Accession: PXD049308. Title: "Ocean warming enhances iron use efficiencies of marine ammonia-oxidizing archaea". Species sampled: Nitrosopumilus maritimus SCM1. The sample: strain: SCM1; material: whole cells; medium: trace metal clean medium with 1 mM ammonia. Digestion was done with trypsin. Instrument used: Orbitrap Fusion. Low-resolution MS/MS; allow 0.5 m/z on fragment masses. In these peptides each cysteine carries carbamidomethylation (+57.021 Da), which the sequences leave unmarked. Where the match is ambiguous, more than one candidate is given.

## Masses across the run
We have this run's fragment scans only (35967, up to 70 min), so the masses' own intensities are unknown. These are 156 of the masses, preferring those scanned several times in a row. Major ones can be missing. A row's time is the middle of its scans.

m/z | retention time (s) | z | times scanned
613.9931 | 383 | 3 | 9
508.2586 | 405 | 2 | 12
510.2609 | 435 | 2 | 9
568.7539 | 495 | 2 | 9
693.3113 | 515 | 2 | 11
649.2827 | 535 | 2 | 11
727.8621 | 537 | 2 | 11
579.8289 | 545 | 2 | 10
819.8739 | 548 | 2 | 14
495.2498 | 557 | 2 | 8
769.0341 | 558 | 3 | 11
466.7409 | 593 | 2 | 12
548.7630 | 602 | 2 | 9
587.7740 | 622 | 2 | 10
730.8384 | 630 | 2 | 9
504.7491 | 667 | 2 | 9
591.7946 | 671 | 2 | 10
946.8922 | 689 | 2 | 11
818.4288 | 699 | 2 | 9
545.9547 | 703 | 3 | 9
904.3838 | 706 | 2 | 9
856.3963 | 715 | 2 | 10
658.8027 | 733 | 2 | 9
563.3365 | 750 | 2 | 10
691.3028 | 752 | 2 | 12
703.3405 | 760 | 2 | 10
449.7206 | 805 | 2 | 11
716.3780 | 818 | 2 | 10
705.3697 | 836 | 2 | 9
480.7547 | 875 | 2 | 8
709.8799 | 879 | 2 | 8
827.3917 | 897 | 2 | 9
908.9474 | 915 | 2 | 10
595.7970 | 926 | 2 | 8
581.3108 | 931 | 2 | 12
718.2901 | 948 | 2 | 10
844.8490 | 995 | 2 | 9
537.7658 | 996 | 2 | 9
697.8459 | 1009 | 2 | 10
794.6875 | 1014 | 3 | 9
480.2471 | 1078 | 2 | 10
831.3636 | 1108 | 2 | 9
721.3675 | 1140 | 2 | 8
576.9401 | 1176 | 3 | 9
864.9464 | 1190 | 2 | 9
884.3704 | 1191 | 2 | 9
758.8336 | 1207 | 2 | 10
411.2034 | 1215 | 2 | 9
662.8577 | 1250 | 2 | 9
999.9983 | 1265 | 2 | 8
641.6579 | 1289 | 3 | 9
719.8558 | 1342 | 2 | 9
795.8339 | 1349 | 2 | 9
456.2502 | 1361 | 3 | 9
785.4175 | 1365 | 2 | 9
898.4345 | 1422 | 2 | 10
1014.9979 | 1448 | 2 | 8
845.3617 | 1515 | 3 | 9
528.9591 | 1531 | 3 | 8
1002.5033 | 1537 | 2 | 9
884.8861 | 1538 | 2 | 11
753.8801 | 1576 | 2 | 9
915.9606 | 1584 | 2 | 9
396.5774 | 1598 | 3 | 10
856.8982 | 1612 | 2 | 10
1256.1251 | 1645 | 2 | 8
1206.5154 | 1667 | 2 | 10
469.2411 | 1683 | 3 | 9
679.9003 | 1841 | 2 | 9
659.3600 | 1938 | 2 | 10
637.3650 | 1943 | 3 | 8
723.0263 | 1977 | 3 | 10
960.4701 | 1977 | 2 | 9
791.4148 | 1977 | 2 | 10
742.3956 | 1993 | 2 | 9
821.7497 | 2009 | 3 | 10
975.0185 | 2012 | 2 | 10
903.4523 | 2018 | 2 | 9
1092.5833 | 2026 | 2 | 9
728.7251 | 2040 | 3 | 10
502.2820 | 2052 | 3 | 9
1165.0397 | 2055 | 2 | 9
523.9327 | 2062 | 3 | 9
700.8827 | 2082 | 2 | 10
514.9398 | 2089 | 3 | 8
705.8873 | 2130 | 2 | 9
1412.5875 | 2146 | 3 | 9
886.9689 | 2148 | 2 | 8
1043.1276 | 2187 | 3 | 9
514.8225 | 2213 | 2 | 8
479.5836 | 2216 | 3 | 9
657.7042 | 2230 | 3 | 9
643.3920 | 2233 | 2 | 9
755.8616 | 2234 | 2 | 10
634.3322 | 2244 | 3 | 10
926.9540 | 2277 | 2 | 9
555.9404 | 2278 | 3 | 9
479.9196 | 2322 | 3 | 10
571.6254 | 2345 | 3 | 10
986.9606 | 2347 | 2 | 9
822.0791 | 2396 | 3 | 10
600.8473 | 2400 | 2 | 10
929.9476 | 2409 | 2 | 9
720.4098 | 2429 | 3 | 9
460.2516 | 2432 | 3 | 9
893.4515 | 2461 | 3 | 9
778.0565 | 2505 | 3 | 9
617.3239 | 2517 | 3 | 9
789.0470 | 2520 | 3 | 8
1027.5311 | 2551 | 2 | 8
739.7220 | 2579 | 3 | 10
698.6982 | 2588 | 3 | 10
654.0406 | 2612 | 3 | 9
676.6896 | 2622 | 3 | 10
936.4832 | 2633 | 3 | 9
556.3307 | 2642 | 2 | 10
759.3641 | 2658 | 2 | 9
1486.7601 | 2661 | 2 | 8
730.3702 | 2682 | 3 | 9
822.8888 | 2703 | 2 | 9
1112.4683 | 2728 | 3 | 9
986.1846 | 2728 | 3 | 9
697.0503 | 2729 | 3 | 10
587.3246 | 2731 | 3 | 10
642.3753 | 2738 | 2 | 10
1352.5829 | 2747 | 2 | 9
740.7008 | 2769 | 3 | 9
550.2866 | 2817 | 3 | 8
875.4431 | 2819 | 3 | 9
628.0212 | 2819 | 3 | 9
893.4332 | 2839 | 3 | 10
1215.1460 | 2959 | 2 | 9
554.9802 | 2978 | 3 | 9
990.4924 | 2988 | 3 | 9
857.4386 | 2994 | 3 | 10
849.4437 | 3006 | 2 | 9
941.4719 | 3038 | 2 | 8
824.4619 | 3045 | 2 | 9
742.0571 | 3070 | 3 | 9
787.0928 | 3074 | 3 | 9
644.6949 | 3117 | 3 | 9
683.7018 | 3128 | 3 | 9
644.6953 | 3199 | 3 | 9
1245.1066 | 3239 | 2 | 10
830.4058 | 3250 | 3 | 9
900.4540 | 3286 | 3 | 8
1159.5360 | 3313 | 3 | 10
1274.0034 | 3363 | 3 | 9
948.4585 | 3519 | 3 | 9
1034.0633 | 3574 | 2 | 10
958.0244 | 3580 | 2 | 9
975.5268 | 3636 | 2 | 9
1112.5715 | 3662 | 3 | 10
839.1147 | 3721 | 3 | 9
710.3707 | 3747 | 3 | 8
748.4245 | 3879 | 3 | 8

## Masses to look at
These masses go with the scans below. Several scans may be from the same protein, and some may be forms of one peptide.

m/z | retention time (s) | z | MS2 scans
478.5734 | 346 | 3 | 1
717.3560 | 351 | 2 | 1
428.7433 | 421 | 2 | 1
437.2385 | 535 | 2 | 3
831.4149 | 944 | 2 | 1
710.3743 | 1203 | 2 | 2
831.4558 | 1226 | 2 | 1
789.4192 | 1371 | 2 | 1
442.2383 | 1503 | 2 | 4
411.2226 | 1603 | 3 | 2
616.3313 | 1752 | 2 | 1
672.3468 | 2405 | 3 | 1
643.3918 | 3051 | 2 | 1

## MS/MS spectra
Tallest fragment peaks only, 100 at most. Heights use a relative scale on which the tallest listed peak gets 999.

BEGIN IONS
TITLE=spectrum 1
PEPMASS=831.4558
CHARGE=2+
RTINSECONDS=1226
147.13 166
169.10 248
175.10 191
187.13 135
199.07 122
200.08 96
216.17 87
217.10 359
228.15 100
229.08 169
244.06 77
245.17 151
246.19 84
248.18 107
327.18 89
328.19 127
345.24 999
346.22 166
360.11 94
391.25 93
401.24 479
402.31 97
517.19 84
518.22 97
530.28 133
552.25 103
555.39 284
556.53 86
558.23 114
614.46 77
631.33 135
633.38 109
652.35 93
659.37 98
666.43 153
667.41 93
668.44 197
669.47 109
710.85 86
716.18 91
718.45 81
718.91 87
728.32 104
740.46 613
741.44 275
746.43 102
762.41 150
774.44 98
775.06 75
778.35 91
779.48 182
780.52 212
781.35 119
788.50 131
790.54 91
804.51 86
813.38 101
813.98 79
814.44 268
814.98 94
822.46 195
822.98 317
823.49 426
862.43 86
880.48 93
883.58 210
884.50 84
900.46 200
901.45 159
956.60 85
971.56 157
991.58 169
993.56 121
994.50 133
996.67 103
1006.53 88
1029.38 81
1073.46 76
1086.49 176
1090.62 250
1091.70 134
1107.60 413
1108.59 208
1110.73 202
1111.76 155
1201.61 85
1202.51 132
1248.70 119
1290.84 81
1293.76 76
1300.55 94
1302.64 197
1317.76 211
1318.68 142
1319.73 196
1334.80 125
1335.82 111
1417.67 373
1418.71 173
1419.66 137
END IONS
Candidate: NGGVSHNLTLNPLPTK (99%)
Explained peaks: 147.13 y1 | 229.08 b3 | 248.18 y2 | 328.19 b4 | 345.24 y3 | 552.25 b6 | 555.39 y5 | 556.53 y5 isotope | 666.43 b7 | 669.47 y6 | 762.41 b8-NH3 | 774.44 y15^2+ | 779.48 b8 | 822.46 prec-H2O^2+ | 862.43 b9-H2O | 880.48 b9 | 883.58 y8 | 884.50 y8 isotope | 993.56 b10 | 996.67 y9 | 1090.62 b11-NH3 | 1091.70 b11-NH3 isotope | 1107.60 b11 | 1108.59 b11 isotope | 1110.73 y10 | 1111.76 y10 isotope | 1317.76 b13 | 1318.68 b13 isotope | 1334.80 y12 | 1335.82 y12 isotope

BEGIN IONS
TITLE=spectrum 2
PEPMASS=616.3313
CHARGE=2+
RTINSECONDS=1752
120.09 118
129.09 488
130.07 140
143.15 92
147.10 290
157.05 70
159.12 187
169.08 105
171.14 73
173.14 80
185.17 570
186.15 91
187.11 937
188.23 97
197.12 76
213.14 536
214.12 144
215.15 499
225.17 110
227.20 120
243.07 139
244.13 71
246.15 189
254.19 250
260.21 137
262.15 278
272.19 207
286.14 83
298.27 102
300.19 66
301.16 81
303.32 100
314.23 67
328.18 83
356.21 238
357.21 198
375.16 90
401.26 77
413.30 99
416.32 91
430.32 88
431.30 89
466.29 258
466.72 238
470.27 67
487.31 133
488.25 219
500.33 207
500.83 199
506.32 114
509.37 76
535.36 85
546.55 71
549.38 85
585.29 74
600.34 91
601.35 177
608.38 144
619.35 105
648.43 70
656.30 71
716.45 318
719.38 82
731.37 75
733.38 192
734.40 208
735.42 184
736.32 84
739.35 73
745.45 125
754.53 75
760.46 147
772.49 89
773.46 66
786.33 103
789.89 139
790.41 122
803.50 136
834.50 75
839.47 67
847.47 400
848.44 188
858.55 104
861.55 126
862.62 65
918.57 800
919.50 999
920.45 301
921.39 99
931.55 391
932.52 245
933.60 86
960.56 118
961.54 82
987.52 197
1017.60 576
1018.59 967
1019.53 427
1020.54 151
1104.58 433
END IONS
Candidate: ILFLSCVHDK (80%); or ADIPVSVWTDK selected as M+1 (5%); or anything else (15%)
Explained peaks under the best match: 120.09 Imm-F | 129.09 y1-H2O | 147.10 y1 | 227.20 b2 | 262.15 y2 | 356.21 b3-H2O | 470.27 b4-NH3 | 487.31 b4 | 716.45 b6-H2O | 734.40 b6 | 745.45 y6 | 858.55 y7 | 987.52 y8-H2O

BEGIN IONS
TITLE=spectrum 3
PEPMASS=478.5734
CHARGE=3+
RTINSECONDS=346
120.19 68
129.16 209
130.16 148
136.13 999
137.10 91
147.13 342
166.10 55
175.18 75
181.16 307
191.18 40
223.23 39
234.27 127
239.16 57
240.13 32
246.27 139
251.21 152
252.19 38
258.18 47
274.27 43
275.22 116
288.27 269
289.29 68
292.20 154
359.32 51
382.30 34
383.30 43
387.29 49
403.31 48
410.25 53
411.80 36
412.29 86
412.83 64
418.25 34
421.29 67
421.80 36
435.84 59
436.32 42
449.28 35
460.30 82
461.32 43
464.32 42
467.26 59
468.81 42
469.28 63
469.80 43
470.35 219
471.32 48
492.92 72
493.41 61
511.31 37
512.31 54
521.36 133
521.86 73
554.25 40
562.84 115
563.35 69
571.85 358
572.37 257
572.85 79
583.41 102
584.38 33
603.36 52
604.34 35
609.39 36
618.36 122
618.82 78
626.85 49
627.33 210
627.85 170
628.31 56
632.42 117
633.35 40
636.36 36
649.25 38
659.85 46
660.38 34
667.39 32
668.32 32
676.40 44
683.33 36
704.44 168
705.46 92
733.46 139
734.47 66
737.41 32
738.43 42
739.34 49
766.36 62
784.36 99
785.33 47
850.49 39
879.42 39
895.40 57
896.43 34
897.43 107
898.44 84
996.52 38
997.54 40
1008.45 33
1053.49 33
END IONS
Candidate: YQTGGGHTGSEIVK (99%)
Explained peaks: 129.16 y1-H2O | 136.13 Imm-Y | 147.13 y1 | 246.27 y2 | 275.22 b2-NH3 | 288.27 y5^2+ | 292.20 b2 | 359.32 y3 | 435.84 y8^2+ | 464.32 y9^2+ | 470.35 y4-H2O | 492.92 y10^2+ | 521.36 y11^2+ | 562.84 y12-H2O^2+ | 571.85 y12^2+ | 632.42 y6 | 633.35 y6 isotope | 733.46 y7 | 734.47 y7 isotope | 784.36 b8-H2O

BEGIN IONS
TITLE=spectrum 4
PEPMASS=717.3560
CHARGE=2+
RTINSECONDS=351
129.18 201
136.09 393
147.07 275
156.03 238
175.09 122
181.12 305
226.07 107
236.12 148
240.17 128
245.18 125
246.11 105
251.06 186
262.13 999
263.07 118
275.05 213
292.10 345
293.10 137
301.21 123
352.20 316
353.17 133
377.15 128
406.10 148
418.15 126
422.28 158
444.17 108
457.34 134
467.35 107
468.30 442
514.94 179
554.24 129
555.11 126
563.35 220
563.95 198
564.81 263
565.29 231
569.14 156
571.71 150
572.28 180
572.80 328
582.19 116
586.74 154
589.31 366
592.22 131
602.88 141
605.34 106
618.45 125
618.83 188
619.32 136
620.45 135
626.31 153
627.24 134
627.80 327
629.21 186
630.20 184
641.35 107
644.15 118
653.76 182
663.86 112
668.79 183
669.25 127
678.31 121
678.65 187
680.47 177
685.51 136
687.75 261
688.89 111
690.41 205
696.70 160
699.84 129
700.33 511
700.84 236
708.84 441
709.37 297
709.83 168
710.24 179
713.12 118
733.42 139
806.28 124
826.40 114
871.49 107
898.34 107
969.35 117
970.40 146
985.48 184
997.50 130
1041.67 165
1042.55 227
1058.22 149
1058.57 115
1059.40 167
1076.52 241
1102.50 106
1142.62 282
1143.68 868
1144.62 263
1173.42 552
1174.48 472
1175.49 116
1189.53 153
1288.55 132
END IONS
Same neutral mass as scan 3, at another charge and at about the same time. Shared peaks include that scan's b2, y1 and y7.
Candidate: YQTGGGHTGSEIVK (90%)
Explained peaks: 147.07 y1 | 275.05 b2-NH3 | 292.10 b2 | 733.42 y7 | 1041.67 y11 | 1142.62 y12

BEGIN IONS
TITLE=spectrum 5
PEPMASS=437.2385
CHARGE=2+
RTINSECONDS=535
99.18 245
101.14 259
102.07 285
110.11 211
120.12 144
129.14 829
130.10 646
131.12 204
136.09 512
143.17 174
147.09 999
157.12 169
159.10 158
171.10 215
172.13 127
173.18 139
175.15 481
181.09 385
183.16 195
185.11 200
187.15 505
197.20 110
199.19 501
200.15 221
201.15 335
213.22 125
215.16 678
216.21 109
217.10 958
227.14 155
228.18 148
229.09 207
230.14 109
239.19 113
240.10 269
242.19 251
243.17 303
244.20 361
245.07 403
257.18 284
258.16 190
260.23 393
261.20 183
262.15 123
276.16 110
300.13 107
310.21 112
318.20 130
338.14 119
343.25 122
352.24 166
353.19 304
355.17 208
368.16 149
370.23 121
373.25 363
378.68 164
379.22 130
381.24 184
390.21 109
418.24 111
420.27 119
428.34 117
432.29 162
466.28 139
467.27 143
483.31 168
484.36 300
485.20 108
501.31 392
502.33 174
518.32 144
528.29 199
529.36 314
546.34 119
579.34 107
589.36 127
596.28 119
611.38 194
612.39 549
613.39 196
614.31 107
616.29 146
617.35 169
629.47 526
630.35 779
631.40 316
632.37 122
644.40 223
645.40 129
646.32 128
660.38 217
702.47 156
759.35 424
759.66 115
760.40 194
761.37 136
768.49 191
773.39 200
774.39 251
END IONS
Candidate: DEQQLIK (99%)
Explained peaks: 129.14 y1-H2O | 147.09 y1 | 217.10 a2 | 227.14 b2-H2O | 242.19 y2-H2O | 245.07 b2 | 260.23 y2 | 355.17 b3-H2O | 373.25 y3 | 428.34 prec-H2O^2+ | 501.31 y4 | 502.33 y4 isotope | 596.28 b5-H2O | 629.47 y5

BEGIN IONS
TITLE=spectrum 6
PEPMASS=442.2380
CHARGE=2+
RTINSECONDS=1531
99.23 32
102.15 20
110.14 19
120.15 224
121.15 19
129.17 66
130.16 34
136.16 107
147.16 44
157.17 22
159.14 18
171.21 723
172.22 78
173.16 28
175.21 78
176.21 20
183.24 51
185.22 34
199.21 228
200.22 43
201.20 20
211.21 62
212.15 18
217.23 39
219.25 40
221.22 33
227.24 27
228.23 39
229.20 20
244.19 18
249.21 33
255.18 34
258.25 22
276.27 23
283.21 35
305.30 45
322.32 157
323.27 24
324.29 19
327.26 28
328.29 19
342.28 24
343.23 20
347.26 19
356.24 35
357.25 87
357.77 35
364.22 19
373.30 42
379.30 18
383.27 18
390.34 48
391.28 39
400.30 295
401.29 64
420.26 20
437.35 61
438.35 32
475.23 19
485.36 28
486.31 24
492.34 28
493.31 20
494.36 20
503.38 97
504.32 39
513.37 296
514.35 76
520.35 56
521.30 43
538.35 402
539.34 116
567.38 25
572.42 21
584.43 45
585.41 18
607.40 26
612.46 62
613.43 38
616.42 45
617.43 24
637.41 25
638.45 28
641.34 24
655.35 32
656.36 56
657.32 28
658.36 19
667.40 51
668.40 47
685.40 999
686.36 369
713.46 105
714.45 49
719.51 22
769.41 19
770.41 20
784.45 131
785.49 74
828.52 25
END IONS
Candidate: VVFTDRF (99%)
Explained peaks: 120.15 Imm-F | 171.21 a2 | 199.21 b2 | 322.32 y2 | 437.35 y3 | 520.35 y4-H2O | 538.35 y4 | 539.34 y4 isotope | 667.40 y5-H2O | 685.40 y5 | 686.36 y5 isotope | 784.45 y6 | 785.49 y6 isotope

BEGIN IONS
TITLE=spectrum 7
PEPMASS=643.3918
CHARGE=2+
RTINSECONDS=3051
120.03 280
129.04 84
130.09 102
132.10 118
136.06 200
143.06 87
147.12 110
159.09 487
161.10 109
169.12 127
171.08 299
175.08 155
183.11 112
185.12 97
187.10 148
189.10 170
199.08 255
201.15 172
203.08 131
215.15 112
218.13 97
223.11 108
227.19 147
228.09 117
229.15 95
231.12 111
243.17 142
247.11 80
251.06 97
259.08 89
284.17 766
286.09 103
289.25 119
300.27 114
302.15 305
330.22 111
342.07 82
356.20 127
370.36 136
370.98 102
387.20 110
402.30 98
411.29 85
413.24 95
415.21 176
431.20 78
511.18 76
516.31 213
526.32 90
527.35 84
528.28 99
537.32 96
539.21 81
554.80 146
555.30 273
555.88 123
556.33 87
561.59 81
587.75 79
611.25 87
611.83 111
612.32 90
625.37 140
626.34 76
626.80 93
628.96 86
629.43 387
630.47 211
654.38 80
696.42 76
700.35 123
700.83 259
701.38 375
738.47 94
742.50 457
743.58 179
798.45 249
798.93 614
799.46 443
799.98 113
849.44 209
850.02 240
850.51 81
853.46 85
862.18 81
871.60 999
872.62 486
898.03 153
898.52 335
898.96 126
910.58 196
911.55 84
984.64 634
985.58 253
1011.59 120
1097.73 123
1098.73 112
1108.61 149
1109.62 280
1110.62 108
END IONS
Candidate: TSLLEIINLAAK (99%)
Explained peaks: 130.09 y1-NH3 | 147.12 y1 | 161.10 a2 | 171.08 b2-H2O | 189.10 b2 | 201.15 y2-NH3 | 218.13 y2 | 284.17 b3-H2O | 289.25 y3 | 302.15 b3 | 402.30 y4 | 415.21 b4 | 516.31 y5 | 526.32 b5-H2O | 629.43 y6 | 630.47 y6 isotope | 742.50 y7 | 743.58 y7 isotope | 871.60 y8 | 872.62 y8 isotope | 984.64 y9 | 985.58 y9 isotope | 1097.73 y10

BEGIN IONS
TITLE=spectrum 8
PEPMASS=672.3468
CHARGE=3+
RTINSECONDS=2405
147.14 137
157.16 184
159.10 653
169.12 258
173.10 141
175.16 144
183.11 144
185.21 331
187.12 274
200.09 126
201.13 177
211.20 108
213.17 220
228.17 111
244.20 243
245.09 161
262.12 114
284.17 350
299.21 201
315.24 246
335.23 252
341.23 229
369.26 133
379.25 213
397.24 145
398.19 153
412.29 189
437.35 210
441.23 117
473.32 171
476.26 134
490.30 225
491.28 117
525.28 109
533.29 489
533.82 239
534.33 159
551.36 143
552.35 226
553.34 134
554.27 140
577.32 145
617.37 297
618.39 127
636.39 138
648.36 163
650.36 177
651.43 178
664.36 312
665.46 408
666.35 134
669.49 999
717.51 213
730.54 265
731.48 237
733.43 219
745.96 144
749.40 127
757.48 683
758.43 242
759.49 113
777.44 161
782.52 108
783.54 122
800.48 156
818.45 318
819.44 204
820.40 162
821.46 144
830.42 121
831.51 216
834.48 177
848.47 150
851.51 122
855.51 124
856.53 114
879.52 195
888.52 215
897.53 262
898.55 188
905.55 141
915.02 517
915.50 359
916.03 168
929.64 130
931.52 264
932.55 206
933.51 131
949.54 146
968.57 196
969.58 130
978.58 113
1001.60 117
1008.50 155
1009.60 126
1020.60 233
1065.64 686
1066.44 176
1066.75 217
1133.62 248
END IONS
Candidate: SVTQINHQVEDVLDYVR (99%)
Explained peaks: 159.10 a2 | 169.12 b2-H2O | 175.16 y1 | 187.12 b2 | 398.19 b4-H2O | 437.35 y3 | 552.35 y4 | 554.27 y9^2+ | 665.46 y5 | 666.35 y5 isotope | 800.48 y13^2+ | 879.52 y7 | 915.02 y15^2+ | 1008.50 y8 | 1009.60 y8 isotope

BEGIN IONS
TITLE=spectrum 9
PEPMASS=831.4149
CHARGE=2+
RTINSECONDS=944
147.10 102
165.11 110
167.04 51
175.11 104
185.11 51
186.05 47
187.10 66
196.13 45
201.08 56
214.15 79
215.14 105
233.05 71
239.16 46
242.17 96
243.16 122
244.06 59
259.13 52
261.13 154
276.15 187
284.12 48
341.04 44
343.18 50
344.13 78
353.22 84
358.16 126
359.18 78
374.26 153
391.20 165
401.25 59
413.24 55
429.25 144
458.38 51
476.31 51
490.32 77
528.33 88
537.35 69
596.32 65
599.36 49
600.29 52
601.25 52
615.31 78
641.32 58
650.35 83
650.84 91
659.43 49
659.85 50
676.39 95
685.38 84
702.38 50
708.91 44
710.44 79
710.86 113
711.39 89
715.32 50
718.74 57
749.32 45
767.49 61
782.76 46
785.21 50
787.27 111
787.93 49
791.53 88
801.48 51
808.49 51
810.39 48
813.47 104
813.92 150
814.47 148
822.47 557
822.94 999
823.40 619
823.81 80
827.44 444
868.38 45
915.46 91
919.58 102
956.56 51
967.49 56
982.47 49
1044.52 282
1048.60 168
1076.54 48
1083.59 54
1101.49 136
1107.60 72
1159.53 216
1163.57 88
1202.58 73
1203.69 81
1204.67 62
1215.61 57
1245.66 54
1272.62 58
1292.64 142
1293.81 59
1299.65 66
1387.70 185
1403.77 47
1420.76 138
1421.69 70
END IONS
Candidate: QIQEDEKDSVMAIR (99%)
Explained peaks: 175.11 y1 | 214.15 a2 | 242.17 b2 | 353.22 b3-NH3 | 490.32 y4 | 596.32 b5-H2O | 659.43 y6-NH3 | 676.39 y6 | 710.86 y12^2+ | 715.32 a6 | 767.49 y13^2+ | 791.53 y7 | 822.47 prec-H2O^2+ | 919.58 y8 | 1048.60 y9 | 1163.57 y10 | 1292.64 y11 | 1293.81 y11 isotope | 1403.77 y12-NH3 | 1420.76 y12 | 1421.69 y12 isotope

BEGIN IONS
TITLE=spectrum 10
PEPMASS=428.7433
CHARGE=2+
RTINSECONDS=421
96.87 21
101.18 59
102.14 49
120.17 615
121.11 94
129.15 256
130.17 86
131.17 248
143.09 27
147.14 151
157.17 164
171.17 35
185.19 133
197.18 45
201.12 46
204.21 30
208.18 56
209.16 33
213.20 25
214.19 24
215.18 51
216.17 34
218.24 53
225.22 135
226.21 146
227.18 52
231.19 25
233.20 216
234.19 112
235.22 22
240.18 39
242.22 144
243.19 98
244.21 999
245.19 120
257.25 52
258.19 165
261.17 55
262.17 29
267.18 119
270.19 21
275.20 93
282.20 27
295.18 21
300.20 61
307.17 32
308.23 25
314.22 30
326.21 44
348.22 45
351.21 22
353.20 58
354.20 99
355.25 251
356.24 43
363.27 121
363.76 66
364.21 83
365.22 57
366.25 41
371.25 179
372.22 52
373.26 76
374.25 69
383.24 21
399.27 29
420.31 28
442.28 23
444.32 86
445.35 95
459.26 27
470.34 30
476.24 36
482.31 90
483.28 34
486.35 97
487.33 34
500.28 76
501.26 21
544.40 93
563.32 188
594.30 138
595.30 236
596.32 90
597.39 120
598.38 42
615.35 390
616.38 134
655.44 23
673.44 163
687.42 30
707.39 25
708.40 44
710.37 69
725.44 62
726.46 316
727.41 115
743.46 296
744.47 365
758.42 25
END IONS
Candidate: IQEIEPK (99%)
Explained peaks: 129.15 y1-H2O | 147.14 y1 | 225.22 b2-NH3 | 226.21 y2-H2O | 242.22 b2 | 244.21 y2 | 353.20 b3-H2O | 354.20 b3-NH3 | 355.25 y3-H2O | 371.25 b3 | 373.26 y3 | 486.35 y4 | 487.33 y4 isotope | 595.30 b5-H2O | 597.39 y5-H2O | 615.35 y5 | 616.38 y5 isotope | 710.37 b6 | 725.44 y6-H2O | 726.46 y6-NH3 | 727.41 y6-NH3 isotope | 743.46 y6

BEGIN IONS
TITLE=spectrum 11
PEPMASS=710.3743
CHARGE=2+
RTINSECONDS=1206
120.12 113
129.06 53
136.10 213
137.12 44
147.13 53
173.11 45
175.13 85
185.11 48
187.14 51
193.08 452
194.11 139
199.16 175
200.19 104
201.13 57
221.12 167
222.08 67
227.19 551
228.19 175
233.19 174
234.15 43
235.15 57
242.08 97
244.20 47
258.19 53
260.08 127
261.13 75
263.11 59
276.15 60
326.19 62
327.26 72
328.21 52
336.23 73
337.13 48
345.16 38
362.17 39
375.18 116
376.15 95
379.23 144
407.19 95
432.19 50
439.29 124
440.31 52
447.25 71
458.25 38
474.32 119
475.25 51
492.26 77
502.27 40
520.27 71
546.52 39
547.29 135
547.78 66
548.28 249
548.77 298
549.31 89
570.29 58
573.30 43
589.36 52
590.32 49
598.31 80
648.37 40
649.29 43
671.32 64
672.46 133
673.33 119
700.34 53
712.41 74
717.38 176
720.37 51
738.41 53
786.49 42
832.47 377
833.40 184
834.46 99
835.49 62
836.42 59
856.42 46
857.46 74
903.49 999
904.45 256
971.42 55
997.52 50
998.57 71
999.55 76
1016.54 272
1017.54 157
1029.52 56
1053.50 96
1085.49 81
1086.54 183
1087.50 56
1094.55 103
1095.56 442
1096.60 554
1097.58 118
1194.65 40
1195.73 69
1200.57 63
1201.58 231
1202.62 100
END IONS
Candidate: ILVPYDATPSSEK (90%)
Explained peaks: 129.06 y1-H2O | 136.10 Imm-Y | 147.13 y1 | 199.16 a2 | 227.19 b2 | 258.19 y2-H2O | 276.15 y2 | 326.19 b3 | 345.16 y3-H2O | 432.19 y4-H2O | 547.29 y5 | 648.37 y6 | 997.52 y9 | 1094.55 y10

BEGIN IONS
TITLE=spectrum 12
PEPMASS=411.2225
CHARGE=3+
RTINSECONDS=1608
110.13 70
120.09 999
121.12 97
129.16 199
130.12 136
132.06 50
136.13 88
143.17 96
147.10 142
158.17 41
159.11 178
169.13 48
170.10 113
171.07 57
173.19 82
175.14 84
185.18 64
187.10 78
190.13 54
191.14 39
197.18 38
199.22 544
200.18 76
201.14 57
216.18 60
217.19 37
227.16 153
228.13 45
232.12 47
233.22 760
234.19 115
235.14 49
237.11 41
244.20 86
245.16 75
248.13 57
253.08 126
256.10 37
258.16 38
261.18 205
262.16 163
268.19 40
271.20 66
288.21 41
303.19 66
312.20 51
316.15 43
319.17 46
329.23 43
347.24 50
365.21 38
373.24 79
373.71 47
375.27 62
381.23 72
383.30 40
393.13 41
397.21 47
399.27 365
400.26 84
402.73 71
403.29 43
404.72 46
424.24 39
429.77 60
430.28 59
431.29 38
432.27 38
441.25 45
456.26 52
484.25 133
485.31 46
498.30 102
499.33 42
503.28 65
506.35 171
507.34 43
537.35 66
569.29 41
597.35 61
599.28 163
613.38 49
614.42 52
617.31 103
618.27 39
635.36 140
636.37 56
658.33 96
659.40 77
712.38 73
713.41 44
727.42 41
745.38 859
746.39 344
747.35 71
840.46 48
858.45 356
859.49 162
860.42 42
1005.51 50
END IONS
Candidate: ILFLSCVHDK (99%)
Explained peaks: 110.13 Imm-H | 120.09 Imm-F | 129.16 y1-H2O | 147.10 y1 | 199.22 a2 | 227.16 b2 | 244.20 y2-H2O or b4^2+ | 262.16 y2 | 373.24 y6^2+ | 381.23 y3-H2O | 399.27 y3 | 400.26 y3 isotope | 429.77 y7^2+ | 498.30 y4 | 499.33 y4 isotope | 503.28 y8^2+ | 658.33 y5 | 745.38 y6 | 746.39 y6 isotope | 858.45 y7 | 859.49 y7 isotope | 1005.51 y8

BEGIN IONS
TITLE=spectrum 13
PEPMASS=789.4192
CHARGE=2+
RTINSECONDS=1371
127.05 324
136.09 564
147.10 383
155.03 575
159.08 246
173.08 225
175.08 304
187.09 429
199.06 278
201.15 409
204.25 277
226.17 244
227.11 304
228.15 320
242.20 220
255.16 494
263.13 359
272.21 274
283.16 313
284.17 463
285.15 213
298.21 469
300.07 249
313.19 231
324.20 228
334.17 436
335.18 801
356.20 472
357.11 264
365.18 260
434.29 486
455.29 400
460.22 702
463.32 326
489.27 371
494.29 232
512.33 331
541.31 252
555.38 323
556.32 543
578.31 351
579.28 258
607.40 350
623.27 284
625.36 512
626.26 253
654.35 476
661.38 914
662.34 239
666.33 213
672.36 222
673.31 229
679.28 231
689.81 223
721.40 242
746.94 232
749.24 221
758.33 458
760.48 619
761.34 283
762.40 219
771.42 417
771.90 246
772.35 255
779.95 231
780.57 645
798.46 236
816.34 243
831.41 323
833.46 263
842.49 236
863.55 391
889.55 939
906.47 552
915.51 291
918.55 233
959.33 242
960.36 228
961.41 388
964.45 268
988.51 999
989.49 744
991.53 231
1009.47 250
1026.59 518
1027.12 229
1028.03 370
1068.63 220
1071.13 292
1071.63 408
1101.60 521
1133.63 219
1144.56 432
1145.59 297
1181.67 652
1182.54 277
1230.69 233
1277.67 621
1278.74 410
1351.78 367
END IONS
Candidate: IIAVTADTSTVTEEK (90%)
Explained peaks: 147.10 y1 | 199.06 a2 | 227.11 b2 | 298.21 b3 | 666.33 b7-H2O | 780.57 prec-H2O^2+ | 991.53 y9-H2O | 1009.47 y9 | 1181.67 y11 | 1182.54 y11 isotope | 1351.78 y13

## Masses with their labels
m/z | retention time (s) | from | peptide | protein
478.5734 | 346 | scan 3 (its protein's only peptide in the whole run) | YQTGGGHTGSEIVK | UspA domain protein (A9A3W4) (rests on one peptide)
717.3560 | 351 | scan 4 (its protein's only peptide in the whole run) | YQTGGGHTGSEIVK | UspA domain protein (A9A3W4) (rests on one peptide)
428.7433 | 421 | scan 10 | IQEIEPK | Response regulator receiver protein (A9A637)
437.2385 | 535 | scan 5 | DEQQLIK | Glutamine amidotransferase class-I (A9A2G7)
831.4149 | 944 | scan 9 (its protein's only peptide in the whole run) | QIQEDEKDSVMAIR | Swt1-like HEPN domain-containing protein (A9A382) (rests on one peptide)
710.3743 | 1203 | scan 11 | ILVPYDATPSSEK | UspA domain protein (A9A2J1)
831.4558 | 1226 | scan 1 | NGGVSHNLTLNPLPTK | Histidine kinase (A9A3C3)
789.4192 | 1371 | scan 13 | IIAVTADTSTVTEEK | Response regulator receiver protein (A9A637)
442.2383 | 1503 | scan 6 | VVFTDRF | Nitroreductase (A9A2R5)
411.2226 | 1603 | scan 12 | ILFLSCVHDK | UspA domain protein (A9A2J1)
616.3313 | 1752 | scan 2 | ILFLSCVHDK (uncertain) | UspA domain protein (A9A2J1), if the peptide is right
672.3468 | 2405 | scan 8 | SVTQINHQVEDVLDYVR | Histidine kinase (A9A3C3)
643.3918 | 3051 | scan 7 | TSLLEIINLAAK | Histidine kinase (A9A3C3)

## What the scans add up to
- Scans 1, 7 and 8: 3 peptides of Histidine kinase (Nmar_0656, A9A3C3). These scans cover residues 84-99, 257-273 and 282-293 of its 417 residues.
- Scans 10 and 13: 2 peptides of Response regulator receiver protein (Nmar_1619, A9A637). These scans cover residues 69-75 and 78-92 of its 116 residues.
- Scans 11 and 12: 2 peptides of UspA domain protein (Nmar_1334, A9A2J1). These scans cover residues 10-22 and 38-47 of its 148 residues. Scan 2 may belong here too.